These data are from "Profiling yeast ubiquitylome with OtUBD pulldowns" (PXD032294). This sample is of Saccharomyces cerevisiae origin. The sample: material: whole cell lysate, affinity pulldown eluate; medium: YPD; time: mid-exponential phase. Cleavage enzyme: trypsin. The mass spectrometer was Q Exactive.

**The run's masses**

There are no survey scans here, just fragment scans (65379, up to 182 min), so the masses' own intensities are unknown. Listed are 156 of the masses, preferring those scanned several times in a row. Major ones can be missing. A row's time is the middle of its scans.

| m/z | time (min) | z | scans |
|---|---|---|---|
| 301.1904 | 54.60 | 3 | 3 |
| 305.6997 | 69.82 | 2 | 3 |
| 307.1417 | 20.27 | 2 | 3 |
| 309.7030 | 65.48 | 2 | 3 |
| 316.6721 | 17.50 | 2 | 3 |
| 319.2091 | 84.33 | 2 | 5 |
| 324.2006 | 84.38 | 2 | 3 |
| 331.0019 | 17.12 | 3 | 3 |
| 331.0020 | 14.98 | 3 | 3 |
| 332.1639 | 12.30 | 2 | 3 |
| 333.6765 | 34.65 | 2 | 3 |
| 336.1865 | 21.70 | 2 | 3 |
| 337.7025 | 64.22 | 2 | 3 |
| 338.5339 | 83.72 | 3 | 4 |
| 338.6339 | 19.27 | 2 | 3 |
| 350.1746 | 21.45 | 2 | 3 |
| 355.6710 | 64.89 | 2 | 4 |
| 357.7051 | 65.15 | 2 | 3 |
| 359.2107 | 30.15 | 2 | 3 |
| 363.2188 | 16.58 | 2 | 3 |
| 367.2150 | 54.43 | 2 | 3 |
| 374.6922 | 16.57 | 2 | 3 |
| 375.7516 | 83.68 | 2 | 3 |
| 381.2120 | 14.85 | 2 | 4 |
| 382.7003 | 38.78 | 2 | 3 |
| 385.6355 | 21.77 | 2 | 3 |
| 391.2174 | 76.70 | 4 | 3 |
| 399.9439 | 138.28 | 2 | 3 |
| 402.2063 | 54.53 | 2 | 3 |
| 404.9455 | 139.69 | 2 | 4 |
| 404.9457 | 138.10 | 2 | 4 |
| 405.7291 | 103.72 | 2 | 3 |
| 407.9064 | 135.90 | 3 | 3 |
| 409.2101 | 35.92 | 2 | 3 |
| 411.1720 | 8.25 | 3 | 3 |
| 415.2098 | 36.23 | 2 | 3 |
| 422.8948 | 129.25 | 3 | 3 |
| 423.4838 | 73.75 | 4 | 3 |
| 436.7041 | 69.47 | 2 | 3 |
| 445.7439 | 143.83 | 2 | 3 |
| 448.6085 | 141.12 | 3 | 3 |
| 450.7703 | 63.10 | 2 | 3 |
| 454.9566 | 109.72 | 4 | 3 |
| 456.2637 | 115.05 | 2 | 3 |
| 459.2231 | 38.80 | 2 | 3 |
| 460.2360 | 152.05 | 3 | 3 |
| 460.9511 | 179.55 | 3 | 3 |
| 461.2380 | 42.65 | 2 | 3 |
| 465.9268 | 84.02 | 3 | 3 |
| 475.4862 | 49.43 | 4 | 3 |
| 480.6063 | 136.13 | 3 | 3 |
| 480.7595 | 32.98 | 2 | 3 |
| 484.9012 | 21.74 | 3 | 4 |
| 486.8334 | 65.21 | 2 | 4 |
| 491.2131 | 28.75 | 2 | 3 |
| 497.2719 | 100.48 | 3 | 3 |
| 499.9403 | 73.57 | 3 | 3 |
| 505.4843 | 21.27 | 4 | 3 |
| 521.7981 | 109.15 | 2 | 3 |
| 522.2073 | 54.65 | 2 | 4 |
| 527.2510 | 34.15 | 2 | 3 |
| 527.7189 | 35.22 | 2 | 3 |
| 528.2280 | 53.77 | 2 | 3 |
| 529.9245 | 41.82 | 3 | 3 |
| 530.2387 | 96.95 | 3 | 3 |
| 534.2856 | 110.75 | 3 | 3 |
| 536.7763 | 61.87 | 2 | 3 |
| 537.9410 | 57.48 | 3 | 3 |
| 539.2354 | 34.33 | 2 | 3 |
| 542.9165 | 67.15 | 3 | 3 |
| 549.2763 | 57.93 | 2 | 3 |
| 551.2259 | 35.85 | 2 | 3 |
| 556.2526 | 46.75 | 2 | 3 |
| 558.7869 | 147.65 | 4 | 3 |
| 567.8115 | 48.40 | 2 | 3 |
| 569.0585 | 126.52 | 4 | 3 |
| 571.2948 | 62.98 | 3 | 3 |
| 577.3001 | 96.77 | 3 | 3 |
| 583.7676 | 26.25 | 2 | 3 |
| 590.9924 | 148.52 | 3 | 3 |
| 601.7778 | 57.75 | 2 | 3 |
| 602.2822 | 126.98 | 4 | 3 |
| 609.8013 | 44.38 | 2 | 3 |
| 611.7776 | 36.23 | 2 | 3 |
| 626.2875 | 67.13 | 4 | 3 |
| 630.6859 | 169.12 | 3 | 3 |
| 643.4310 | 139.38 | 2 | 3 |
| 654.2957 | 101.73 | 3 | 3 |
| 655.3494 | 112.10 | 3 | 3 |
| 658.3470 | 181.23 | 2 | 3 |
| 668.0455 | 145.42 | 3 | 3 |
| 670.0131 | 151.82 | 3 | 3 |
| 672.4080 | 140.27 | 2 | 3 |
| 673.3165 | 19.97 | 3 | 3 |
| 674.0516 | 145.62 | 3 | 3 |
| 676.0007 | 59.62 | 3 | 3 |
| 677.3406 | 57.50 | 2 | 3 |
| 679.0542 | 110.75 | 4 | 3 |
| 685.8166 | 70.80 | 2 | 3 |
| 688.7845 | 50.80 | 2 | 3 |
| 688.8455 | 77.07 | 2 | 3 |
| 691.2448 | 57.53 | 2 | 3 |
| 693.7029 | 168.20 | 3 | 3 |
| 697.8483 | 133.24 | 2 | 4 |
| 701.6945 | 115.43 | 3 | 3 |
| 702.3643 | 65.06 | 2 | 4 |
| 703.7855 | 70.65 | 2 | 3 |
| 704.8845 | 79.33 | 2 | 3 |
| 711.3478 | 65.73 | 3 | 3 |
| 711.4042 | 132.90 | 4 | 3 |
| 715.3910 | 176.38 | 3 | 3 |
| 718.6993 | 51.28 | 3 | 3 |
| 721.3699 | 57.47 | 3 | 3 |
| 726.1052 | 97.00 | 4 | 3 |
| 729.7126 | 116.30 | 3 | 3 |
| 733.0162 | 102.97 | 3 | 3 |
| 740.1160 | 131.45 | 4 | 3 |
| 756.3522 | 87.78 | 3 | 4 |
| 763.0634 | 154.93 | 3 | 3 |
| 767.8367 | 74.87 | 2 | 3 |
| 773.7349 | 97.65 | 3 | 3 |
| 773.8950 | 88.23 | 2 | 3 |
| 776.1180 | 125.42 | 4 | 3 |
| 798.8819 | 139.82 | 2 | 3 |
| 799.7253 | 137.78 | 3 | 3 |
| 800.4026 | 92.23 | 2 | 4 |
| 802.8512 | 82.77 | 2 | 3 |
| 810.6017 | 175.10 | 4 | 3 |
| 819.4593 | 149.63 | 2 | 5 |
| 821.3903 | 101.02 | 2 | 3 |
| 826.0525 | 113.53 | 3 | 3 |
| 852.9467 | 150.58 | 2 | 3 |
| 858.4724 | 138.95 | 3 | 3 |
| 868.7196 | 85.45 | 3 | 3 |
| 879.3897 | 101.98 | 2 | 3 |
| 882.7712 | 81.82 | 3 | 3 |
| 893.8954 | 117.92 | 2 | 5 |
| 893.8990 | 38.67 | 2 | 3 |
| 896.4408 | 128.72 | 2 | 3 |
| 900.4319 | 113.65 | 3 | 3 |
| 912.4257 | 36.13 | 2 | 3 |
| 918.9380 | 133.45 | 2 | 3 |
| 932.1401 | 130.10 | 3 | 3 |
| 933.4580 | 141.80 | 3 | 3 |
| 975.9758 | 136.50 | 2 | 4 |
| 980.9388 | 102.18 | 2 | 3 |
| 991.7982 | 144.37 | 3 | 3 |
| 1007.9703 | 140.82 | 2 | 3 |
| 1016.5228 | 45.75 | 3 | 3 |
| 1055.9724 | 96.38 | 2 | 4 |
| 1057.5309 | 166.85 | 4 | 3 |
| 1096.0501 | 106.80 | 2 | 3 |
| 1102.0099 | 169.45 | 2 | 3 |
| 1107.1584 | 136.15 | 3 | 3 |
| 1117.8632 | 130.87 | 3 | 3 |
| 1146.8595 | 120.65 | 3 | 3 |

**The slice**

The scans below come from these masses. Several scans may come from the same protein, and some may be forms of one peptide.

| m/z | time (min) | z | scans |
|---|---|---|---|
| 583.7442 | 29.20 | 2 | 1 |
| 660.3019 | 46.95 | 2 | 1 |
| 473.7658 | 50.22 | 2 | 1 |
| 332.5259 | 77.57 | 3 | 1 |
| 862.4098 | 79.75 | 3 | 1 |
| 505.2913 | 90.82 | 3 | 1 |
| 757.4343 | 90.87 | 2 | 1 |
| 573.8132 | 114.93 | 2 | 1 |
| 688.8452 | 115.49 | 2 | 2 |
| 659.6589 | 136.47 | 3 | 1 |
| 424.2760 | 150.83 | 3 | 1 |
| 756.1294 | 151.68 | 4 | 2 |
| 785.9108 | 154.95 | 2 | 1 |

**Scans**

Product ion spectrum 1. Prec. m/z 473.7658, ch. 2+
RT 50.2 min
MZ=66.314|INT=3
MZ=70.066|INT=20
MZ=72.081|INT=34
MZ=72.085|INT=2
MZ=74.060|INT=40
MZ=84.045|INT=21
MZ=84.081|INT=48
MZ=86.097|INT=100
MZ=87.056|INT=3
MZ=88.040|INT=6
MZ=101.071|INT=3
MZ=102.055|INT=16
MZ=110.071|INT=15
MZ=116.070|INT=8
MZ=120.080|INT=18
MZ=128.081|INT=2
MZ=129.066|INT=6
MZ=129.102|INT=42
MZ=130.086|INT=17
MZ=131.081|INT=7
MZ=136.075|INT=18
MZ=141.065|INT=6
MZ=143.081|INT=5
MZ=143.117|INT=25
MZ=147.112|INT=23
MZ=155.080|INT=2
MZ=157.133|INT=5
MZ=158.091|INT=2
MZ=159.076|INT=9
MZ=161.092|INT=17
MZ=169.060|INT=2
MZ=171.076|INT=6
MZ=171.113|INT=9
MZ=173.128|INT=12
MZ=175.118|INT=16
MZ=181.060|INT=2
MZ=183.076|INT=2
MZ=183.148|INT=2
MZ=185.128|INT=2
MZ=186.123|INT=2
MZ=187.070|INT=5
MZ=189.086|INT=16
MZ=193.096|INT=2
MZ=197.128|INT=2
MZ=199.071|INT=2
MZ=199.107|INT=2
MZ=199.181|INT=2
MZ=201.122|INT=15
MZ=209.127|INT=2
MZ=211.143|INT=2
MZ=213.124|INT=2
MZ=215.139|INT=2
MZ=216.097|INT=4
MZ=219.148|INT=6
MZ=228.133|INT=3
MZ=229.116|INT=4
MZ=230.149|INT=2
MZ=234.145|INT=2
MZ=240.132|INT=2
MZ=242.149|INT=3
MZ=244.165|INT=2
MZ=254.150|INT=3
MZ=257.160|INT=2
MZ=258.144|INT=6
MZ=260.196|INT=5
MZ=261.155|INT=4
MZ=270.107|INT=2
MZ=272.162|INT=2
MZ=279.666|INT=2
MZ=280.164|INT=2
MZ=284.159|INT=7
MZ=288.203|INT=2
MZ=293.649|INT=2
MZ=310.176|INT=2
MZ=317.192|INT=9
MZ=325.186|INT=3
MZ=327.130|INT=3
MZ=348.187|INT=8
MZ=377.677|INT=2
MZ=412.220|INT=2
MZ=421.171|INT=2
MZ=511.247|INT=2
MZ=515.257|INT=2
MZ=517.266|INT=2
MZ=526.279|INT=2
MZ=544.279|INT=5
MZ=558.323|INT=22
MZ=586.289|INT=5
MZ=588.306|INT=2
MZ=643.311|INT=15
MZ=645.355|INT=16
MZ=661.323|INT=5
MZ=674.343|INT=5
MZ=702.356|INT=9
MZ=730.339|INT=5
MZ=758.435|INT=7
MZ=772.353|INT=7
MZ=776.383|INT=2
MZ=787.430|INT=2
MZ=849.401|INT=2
Best match: TSLSPINSK [more likely than not]
From: BEM1-interacting protein 1 (BOI1, P38041), if the peptide is right
Identified fragments: 70.066 imm P, 74.060 a(1), 84.081 imm K-NH3, 86.097 imm L/I, 87.056 imm N, 129.102 y(1)-H2O, 130.086 y(1)-NH3, 147.112 y(1), 161.092 a(2), 171.076 b(2)-H2O, 189.086 b(2), 234.145 y(2), 279.666 y(5)^2+, 284.159 b(3)-H2O, 325.186 PIN internal, 348.187 y(3), 412.220 SPIN internal, 558.323 y(5), 645.355 y(6), 758.435 y(7)

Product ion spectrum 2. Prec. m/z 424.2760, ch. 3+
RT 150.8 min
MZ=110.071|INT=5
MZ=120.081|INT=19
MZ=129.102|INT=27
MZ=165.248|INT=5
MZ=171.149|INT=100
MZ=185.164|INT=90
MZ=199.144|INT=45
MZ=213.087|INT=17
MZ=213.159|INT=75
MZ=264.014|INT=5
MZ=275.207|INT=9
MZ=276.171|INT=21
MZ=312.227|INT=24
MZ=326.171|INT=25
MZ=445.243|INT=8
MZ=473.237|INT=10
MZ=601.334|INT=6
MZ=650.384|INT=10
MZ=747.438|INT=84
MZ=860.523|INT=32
Best match: VVLVIPDIFKK [almost certain]
From: Actin-like protein ARP8 (ARP8, Q12386)
Identified fragments: 120.081 imm F, 129.102 y(1)-H2O, 171.149 a(2), 185.164 VL-CO internal, 199.144 b(2), 213.087 PD internal, 213.159 VL internal, 275.207 y(2), 276.171 FK internal, 312.227 b(3), 326.171 IPD internal, 473.237 PDIF internal, 601.334 PDIFK internal, 650.384 y(5), 747.438 y(6), 860.523 y(7)

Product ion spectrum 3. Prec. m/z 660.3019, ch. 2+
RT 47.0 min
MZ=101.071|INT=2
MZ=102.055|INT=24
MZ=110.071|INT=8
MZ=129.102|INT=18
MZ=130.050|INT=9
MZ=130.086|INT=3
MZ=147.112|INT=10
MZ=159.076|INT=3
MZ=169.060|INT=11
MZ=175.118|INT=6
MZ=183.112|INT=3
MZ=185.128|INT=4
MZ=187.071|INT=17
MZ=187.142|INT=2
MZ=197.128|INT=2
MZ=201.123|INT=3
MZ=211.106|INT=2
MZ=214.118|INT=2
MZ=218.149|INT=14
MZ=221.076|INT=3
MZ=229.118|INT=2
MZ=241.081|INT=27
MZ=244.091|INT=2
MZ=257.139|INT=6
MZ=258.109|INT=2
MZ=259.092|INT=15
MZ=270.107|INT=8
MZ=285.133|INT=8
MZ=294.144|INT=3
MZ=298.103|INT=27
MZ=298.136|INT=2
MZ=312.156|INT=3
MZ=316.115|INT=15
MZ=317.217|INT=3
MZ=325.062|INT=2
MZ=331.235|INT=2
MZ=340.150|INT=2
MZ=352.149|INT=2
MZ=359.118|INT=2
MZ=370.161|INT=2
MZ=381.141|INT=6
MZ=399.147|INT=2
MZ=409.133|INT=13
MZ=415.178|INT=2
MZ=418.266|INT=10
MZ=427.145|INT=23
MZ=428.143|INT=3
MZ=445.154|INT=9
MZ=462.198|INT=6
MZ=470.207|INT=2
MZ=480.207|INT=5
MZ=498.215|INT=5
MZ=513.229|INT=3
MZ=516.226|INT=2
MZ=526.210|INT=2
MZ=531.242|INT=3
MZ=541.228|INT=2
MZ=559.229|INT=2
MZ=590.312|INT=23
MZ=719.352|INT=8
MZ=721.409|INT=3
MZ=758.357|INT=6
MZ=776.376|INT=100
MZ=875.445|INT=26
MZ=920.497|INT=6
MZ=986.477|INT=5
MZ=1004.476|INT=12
Best match: EGEEVGEGDSIAK [almost certain]
From: Chromatin structure-remodeling complex protein RSC8 (RSC8, P43609)
Identified fragments: 102.055 a(1), 129.102 y(1)-H2O, 130.086 y(1)-NH3, 147.112 y(1), 159.076 a(2), 169.060 b(2)-H2O, 185.128 IA internal, 187.071 b(2), 201.123 y(2)-NH3, 211.106 EV-H2O internal, 218.149 y(2), 229.118 EV internal, 241.081 EE-H2O internal, 244.091 GEG internal, 259.092 EE internal, 298.103 b(3)-H2O, 316.115 b(3), 331.235 y(3), 359.118 GEGD internal, 415.178 GEEV internal, 418.266 y(4), 427.145 b(4)-H2O, 445.154 b(4), 526.210 b(5)-H2O, 590.312 y(6), 719.352 y(7), 758.357 y(8)-H2O, 776.376 y(8), 875.445 y(9), 986.477 y(10)-H2O, 1004.476 y(10)

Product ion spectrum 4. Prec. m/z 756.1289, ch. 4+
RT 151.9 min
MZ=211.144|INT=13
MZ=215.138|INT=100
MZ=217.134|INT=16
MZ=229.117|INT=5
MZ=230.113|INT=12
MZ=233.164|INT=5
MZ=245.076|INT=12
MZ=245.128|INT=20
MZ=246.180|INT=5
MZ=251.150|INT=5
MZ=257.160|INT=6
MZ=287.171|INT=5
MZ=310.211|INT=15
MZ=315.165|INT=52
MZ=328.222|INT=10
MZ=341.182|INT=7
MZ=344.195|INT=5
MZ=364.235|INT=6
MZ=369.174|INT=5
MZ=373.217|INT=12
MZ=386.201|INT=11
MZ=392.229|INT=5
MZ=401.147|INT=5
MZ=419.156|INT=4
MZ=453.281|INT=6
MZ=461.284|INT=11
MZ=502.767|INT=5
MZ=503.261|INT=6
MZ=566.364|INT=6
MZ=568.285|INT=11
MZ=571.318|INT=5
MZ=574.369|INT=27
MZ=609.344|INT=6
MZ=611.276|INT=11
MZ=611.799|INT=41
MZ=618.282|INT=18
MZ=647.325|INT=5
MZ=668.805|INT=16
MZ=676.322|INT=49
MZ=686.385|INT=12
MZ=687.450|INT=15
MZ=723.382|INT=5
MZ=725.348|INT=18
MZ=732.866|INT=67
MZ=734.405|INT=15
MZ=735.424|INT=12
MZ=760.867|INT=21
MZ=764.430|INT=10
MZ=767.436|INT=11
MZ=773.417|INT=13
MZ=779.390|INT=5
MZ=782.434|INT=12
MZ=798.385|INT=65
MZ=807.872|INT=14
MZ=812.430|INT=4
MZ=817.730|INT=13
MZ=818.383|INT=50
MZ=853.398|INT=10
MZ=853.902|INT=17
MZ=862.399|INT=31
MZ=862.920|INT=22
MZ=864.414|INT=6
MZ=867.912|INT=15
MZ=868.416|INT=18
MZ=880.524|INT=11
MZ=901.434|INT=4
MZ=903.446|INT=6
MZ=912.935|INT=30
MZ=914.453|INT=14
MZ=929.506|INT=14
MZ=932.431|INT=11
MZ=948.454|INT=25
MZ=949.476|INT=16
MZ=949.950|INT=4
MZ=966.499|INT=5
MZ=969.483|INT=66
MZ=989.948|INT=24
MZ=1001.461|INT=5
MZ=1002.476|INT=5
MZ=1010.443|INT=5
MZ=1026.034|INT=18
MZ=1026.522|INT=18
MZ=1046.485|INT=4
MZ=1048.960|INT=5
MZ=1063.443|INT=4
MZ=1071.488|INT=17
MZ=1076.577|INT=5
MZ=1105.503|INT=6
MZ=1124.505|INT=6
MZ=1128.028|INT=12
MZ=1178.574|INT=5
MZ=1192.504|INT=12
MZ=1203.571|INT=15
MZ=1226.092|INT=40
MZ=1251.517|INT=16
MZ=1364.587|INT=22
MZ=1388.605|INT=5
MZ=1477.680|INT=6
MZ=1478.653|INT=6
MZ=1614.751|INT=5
Best match: ENKPSIIFIDEVDALTGTRGEGESEASR selected as M+1 [highly likely]
From: Vacuolar protein sorting-associated protein 4 (VPS4, P52917)
Identified fragments: 344.195 a(3), 618.282 y(12)^2+, 668.805 y(13)^2+, 725.348 y(14)^2+, 760.867 y(15)^2+, 764.430 b(7)-H2O, 782.434 b(7), 818.383 y(16)^2+, 867.912 y(17)^2+, 868.416 y(17)^2+ isotope, 929.506 b(8), 932.431 y(18)^2+, 989.948 y(19)^2+, 1046.485 y(20)^2+

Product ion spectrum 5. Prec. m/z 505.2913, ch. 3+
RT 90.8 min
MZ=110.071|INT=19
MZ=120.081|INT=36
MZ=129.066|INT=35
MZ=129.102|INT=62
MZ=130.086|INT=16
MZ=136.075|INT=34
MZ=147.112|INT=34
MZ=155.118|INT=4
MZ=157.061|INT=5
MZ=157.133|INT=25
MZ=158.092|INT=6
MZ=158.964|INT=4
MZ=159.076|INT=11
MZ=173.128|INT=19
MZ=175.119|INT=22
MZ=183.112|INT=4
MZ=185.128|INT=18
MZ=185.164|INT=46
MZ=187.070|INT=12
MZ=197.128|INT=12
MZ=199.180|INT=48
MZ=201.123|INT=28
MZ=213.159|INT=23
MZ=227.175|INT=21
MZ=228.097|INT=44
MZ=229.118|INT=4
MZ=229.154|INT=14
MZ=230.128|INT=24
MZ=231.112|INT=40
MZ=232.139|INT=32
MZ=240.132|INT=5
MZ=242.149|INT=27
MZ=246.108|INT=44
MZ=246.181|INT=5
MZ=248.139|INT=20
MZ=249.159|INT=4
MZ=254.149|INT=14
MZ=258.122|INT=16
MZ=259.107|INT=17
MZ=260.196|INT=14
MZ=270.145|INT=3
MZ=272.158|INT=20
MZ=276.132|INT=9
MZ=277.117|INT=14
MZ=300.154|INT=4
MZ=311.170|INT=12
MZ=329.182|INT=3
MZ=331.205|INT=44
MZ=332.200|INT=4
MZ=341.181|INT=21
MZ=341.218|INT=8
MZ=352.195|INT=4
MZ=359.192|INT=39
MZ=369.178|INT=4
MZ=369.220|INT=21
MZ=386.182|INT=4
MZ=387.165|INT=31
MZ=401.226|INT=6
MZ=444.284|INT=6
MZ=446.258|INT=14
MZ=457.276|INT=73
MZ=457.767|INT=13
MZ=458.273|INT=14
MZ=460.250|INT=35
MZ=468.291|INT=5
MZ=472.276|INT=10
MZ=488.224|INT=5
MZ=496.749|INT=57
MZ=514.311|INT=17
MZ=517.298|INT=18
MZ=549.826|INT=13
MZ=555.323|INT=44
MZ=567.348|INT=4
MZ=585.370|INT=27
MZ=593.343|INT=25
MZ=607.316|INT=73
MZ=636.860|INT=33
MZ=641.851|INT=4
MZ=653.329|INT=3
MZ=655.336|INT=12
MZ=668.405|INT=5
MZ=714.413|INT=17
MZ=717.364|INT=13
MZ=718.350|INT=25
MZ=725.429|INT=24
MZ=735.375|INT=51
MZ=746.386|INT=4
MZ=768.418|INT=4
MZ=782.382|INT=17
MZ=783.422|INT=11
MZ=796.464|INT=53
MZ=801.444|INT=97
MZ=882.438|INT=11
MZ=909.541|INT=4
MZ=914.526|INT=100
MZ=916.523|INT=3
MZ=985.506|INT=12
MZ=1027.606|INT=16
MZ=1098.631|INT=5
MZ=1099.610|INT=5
Best match: GALSSAILSEKPNVK [almost certain]
From: Vacuolar protein sorting-associated protein 4 (VPS4, P52917)
Identified fragments: 129.066 b(2), 129.102 y(1)-H2O, 130.086 y(1)-NH3, 147.112 y(1), 228.097 SSA-H2O internal, 229.154 y(2)-NH3, 242.149 b(3), 246.108 SSA internal, 246.181 y(2), 254.149 ALS-H2O internal, 272.158 ALS internal, 311.170 b(4)-H2O, 329.182 b(4), 359.192 ALSS internal, 401.226 y(7)^2+, 457.276 y(4), 457.767 y(8)^2+, 458.273 y(8)^2+ isotope, 514.311 y(9)^2+, 549.826 y(10)^2+, 585.370 y(5), 593.343 y(11)^2+, 636.860 y(12)^2+, 714.413 y(6), 801.444 y(7), 914.526 y(8), 1027.606 y(9)

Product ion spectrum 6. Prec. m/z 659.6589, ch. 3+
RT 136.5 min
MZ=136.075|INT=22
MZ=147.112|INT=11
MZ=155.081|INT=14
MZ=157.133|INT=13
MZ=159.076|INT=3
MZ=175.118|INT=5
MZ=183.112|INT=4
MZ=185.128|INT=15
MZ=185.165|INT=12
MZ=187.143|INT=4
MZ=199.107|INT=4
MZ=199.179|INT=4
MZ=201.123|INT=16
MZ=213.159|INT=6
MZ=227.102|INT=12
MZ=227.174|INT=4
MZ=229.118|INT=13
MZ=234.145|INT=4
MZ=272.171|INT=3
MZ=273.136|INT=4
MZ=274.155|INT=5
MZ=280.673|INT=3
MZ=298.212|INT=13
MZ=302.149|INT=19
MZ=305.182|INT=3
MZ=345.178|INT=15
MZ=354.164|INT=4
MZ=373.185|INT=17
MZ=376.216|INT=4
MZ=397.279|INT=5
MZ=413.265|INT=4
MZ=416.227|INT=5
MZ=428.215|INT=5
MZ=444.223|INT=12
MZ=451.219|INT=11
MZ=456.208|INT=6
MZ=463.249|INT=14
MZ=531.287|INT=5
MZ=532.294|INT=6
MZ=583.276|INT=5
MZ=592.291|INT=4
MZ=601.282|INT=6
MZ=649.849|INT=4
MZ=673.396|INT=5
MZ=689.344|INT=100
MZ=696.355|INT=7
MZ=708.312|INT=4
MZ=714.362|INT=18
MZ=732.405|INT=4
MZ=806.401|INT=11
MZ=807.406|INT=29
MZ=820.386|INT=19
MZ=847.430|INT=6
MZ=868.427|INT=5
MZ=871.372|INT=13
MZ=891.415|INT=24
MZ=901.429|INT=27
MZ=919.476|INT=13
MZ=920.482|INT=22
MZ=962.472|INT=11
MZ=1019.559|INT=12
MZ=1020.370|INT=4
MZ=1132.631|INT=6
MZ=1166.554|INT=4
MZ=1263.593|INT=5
Best match: IDLGDTVPGFAAMPESAASK [almost certain]
From: Ceramide synthase LAG1 (LAG1, P38703)
Identified fragments: 147.112 y(1), 201.123 a(2), 229.118 b(2), 234.145 y(2), 302.149 PGF internal, 305.182 y(3), 345.178 y(7)^2+, 373.185 PGFA internal, 376.216 y(4), 444.223 PGFAA internal, 456.208 PESAA internal, 463.249 y(5), 592.291 y(6), 689.344 y(7), 696.355 b(7)-H2O, 714.362 b(7), 820.386 y(8), 868.427 b(9), 891.415 y(9), 962.472 y(10), 1166.554 y(12), 1263.593 y(13)

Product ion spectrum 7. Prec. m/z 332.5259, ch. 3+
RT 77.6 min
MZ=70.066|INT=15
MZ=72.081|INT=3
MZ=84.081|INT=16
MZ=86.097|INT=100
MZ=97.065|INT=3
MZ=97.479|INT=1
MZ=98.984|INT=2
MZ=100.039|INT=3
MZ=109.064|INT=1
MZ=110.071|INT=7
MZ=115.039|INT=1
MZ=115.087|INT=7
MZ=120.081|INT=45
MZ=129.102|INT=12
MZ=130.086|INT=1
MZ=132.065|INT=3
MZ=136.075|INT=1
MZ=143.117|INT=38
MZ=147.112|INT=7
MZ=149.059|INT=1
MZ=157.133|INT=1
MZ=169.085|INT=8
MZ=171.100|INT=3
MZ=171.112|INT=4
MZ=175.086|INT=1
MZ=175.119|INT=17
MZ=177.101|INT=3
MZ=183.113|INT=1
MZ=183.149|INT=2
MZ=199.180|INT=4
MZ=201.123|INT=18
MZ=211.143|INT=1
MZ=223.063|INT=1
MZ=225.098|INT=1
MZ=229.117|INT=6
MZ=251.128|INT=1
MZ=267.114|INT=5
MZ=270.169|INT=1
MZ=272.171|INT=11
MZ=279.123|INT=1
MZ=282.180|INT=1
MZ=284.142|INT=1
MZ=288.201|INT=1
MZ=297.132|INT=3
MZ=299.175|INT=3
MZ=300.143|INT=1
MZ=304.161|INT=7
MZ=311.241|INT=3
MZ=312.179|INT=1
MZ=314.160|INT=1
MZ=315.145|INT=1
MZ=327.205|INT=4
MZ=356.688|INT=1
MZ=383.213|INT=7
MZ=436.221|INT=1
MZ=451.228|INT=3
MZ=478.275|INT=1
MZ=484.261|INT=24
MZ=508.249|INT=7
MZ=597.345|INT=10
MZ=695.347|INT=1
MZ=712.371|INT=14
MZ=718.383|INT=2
Best match: GLIDITAHR [almost certain]
From: BEM1-interacting protein 1 (BOI1, P38041) (or a close relative)
Identified fragments: 86.097 imm L/I, 110.071 imm H, 143.117 a(2), 171.112 b(2), 175.119 y(1), 201.123 ID-CO internal, 229.117 ID internal, 299.175 y(5)^2+, 312.179 y(2), 356.688 y(6)^2+, 383.213 y(3), 484.261 y(4), 597.345 y(5), 695.347 y(6)-NH3, 712.371 y(6)

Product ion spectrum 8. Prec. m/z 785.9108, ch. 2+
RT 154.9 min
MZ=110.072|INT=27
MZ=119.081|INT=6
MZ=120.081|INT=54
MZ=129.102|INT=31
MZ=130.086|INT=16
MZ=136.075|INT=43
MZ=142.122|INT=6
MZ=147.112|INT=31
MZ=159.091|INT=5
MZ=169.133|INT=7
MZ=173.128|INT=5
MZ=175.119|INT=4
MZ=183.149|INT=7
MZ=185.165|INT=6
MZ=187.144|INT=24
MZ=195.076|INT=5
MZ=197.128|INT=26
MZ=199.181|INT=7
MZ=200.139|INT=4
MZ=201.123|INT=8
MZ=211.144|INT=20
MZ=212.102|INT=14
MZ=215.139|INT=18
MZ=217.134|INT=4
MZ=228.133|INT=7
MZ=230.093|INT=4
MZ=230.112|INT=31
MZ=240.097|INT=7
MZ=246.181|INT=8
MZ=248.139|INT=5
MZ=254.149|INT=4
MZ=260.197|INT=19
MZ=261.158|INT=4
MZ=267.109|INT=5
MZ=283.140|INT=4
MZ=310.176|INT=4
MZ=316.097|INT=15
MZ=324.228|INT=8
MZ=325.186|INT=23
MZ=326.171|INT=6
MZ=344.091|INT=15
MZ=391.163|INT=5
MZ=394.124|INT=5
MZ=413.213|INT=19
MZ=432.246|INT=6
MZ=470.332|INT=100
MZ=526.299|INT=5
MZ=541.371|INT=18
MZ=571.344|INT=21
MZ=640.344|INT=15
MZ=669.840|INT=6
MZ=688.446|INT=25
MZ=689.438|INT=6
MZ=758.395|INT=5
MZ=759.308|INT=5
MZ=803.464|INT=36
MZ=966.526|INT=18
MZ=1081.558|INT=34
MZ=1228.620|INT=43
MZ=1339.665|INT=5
Best match: ITQFDYDFAPLLK [almost certain]
From: Polynucleotide 5'-hydroxyl-kinase GRC3 (GRC3, Q07845)
Identified fragments: 120.081 imm F, 129.102 y(1)-H2O, 130.086 y(1)-NH3, 136.075 imm Y, 147.112 y(1), 183.149 PL-CO internal, 187.144 a(2), 197.128 b(2)-H2O, 211.144 PL internal, 212.102 TQ-H2O internal, 215.139 b(2), 230.112 TQ internal, 260.197 y(2), 324.228 PLL internal, 325.186 b(3)-H2O, 326.171 b(3)-NH3, 391.163 QFD internal, 394.124 DYD internal, 470.332 y(4), 541.371 y(5), 669.840 y(11)-H2O^2+, 803.464 y(7), 966.526 y(8), 1081.558 y(9), 1228.620 y(10), 1339.665 y(11)-NH3

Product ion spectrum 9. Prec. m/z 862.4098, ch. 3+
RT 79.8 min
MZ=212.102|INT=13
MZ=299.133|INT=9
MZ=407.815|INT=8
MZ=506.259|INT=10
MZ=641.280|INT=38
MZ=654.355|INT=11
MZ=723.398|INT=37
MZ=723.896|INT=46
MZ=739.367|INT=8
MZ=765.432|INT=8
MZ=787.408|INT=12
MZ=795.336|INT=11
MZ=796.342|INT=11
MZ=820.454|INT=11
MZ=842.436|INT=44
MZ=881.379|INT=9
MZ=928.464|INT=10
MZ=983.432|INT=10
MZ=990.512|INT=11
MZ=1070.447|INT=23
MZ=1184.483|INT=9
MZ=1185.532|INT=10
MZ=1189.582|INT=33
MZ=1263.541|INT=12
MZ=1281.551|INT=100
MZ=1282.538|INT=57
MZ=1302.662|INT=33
Best match: NKNPTVYSN(+0.98)GLIPNSSTSSDNSTGK selected as M+2 [highly likely]
From: BEM1-interacting protein 1 (BOI1, P38041)
Identified fragments: 212.102 NP internal, 299.133 PNS internal, 506.259 y(5), 641.280 y(13)^2+, 654.355 b(6), 795.336 y(8), 796.342 y(8) isotope, 983.432 y(10), 1070.447 y(11), 1184.483 y(12), 1189.582 b(11), 1263.541 y(13)-H2O, 1281.551 y(13), 1302.662 b(12)

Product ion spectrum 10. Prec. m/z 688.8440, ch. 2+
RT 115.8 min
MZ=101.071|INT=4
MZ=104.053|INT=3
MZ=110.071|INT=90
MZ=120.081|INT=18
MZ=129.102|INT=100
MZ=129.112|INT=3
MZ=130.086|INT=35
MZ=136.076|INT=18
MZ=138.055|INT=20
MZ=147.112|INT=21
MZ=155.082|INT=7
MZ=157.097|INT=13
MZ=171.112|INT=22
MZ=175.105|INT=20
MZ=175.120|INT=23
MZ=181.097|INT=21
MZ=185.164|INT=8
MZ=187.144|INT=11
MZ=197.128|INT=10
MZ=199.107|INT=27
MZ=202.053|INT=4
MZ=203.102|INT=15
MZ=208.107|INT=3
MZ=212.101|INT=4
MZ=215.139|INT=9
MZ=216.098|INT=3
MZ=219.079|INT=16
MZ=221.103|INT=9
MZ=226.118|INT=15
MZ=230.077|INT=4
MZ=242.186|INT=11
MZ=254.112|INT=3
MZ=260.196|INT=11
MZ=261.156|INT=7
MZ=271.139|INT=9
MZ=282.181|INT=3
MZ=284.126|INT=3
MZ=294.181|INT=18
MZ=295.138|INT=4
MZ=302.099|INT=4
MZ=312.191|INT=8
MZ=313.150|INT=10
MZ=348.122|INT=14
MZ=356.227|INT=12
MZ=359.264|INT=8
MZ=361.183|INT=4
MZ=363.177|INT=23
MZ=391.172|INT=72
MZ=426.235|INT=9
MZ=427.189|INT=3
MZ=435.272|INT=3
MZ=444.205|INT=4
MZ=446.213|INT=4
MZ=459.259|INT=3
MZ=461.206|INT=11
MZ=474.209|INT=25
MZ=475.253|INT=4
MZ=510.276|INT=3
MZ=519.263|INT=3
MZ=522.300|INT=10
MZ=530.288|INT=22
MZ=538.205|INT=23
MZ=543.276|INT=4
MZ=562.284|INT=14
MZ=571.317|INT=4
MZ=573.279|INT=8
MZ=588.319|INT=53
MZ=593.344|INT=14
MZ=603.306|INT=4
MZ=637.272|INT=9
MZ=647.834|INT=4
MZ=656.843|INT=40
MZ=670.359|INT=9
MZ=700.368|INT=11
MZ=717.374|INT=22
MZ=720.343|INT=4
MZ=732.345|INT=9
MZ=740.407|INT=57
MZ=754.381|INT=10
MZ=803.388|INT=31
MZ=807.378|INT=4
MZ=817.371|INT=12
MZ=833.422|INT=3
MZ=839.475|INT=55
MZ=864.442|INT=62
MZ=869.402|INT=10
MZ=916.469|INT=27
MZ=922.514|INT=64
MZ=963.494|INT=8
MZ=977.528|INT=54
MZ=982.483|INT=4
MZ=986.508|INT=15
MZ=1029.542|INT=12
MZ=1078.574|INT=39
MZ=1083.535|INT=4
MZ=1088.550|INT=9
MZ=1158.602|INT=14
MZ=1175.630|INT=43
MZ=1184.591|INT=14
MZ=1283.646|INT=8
Best match: AM(+15.99)ELIAELEGER [highly likely]
From: Anthranilate synthase component 1 (TRP2, P00899)
Identified fragments: 104.053 imm M, 129.112 imm R, 155.082 b(2)-CH4SO, 175.120 y(1), 219.079 b(2), 284.126 b(3)-CH4SO, 348.122 b(3), 361.183 y(3), 461.206 b(4), 603.306 y(5), 656.843 precursor-CH4SO^2+, 732.345 y(6), 803.388 y(7), 916.469 y(8), 1029.542 y(9), 1158.602 y(10)

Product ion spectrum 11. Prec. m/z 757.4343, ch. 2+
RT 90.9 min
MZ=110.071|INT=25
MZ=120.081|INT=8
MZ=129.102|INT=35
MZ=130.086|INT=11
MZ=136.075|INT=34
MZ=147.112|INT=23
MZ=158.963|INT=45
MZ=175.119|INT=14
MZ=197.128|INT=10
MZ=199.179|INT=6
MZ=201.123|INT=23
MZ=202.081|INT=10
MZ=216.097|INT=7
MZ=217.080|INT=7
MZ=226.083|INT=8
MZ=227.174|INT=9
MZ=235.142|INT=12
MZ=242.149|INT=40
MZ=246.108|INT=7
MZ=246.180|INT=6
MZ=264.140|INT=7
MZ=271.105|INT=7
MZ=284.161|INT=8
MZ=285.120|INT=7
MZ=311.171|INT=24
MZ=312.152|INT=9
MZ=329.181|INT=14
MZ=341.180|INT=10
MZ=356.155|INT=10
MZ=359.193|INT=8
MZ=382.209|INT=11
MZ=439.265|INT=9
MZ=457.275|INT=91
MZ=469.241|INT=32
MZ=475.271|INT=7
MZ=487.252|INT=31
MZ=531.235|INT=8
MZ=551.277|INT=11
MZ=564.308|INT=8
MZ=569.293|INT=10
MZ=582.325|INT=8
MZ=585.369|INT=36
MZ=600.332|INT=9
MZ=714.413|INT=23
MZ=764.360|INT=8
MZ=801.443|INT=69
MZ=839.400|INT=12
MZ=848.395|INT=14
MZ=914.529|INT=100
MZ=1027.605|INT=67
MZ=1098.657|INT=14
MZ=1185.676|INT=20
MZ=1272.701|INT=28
The same neutral mass as scan 5, at another charge and at about the same time. Recurring here: that scan's y(1), y(2), y(4), y(5), y(6), y(7), y(8) and y(9).
Best match: GALSSAILSEKPNVK [almost certain]
From: Vacuolar protein sorting-associated protein 4 (VPS4, P52917)
Identified fragments: 129.102 y(1)-H2O, 130.086 y(1)-NH3, 147.112 y(1), 199.179 IL-CO internal, 201.123 LS internal, 217.080 SE internal, 227.174 IL internal, 242.149 b(3), 246.108 SSA internal, 246.180 y(2), 311.171 b(4)-H2O, 329.181 b(4), 359.193 ALSS internal, 439.265 y(4)-H2O, 457.275 y(4), 469.241 b(6)-H2O, 487.252 b(6), 582.325 b(7)-H2O, 585.369 y(5), 600.332 b(7), 714.413 y(6), 801.443 y(7), 914.529 y(8), 1027.605 y(9), 1098.657 y(10), 1185.676 y(11), 1272.701 y(12)

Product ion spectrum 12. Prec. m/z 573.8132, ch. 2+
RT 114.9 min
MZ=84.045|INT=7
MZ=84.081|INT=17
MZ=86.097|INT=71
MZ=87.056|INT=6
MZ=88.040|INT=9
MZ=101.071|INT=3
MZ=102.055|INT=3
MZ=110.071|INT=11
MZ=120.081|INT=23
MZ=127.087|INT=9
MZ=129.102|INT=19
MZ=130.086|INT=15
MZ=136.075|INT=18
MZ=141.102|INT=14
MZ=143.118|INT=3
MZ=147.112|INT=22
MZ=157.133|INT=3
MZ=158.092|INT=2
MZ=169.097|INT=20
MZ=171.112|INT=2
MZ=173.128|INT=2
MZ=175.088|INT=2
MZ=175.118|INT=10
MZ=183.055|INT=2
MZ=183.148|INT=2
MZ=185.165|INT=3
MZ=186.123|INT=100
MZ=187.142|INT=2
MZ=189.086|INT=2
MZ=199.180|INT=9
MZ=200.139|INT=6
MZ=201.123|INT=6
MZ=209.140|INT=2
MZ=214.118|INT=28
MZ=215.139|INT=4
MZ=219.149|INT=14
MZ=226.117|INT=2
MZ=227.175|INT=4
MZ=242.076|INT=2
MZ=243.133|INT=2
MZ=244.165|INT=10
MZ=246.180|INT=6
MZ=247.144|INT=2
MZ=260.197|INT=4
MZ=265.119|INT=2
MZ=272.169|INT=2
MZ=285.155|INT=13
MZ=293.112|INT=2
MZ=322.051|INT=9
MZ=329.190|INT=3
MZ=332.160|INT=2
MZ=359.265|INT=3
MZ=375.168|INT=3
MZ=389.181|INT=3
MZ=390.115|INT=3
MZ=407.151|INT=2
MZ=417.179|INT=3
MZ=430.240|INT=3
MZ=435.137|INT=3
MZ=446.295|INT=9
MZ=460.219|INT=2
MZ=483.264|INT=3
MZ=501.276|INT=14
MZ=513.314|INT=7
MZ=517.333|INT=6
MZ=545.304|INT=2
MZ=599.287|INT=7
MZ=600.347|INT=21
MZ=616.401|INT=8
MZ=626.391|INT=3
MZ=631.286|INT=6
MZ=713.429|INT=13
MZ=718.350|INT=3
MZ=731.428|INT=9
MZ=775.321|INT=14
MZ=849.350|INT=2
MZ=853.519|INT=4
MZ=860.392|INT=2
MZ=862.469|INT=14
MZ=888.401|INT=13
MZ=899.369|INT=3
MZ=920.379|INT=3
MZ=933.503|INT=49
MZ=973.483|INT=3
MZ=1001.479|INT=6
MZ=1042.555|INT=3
Best match: NVAMDVASIVK [almost certain]
From: Chromatin structure-remodeling complex protein RSC8 (RSC8, P43609)
Identified fragments: 84.081 imm K-NH3, 86.097 imm L/I, 87.056 a(1), 88.040 imm D, 129.102 y(1)-H2O, 130.086 y(1)-NH3, 143.118 VA-CO internal, 147.112 y(1), 171.112 VA internal, 173.128 SI-CO internal, 186.123 a(2), 201.123 SI internal, 214.118 b(2), 246.180 y(2), 285.155 b(3), 359.265 y(3), 417.179 VAMD internal, 446.295 y(4), 517.333 y(5), 616.401 y(6), 731.428 y(7), 862.469 y(8), 933.503 y(9)

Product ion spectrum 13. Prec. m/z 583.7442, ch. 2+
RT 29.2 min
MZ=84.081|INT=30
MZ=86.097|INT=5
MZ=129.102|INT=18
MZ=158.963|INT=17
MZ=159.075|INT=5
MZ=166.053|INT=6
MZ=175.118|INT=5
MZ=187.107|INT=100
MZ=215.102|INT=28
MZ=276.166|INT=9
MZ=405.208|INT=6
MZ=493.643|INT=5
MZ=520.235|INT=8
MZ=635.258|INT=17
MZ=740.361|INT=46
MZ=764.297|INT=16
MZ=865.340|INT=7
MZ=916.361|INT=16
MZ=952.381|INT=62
Best match: DVSTEDDETR [almost certain]
From: Vacuolar protein sorting-associated protein 4 (VPS4, P52917)
Identified fragments: 175.118 y(1), 187.107 a(2), 215.102 b(2), 276.166 y(2), 405.208 y(3), 520.235 y(4), 635.258 y(5), 764.297 y(6), 952.381 y(8)

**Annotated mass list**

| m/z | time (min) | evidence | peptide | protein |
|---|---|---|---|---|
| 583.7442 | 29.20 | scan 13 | DVSTEDDETR | VPS4 |
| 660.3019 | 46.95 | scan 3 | EGEEVGEGDSIAK | RSC8 |
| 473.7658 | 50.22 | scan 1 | TSLSPINSK (uncertain) | BOI1, if the peptide is right |
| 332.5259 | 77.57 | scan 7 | GLIDITAHR | BOI1 (or a close relative) |
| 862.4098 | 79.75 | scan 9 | NKNPTVYSN(+0.98)GLIPNSSTSSDNSTGK selected as M+2 | BOI1 |
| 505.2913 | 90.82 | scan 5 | GALSSAILSEKPNVK | VPS4 |
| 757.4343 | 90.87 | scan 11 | GALSSAILSEKPNVK | VPS4 |
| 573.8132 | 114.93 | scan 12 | NVAMDVASIVK | RSC8 |
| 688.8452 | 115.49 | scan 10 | AM(+15.99)ELIAELEGER | TRP2 |
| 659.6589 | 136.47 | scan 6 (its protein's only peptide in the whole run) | IDLGDTVPGFAAMPESAASK | LAG1 (rests on one peptide) |
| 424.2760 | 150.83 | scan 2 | VVLVIPDIFKK | ARP8 |
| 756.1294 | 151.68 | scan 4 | ENKPSIIFIDEVDALTGTRGEGESEASR selected as M+1 | VPS4 |
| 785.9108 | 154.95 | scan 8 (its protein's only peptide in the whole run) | ITQFDYDFAPLLK | GRC3 (rests on one peptide) |

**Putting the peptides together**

- Scans 3 and 12: 2 peptides of Chromatin structure-remodeling complex protein RSC8 (RSC8, P43609). These scans cover residues 145-155 and 534-546 of its 557 residues.
- Scans 4, 5, 11 and 13: 3 peptides of Vacuolar protein sorting-associated protein 4 (VPS4, P52917). These scans cover residues 117-131, 223-250 and 362-371 of its 437 residues.
- Scans 7 and 9: 2 peptides of BEM1-interacting protein 1 (BOI1, P38041). These scans cover residues 436-460 and 819-827 of its 980 residues. 1 of the peptides could also come from a close relative. Scan 1 may belong here too.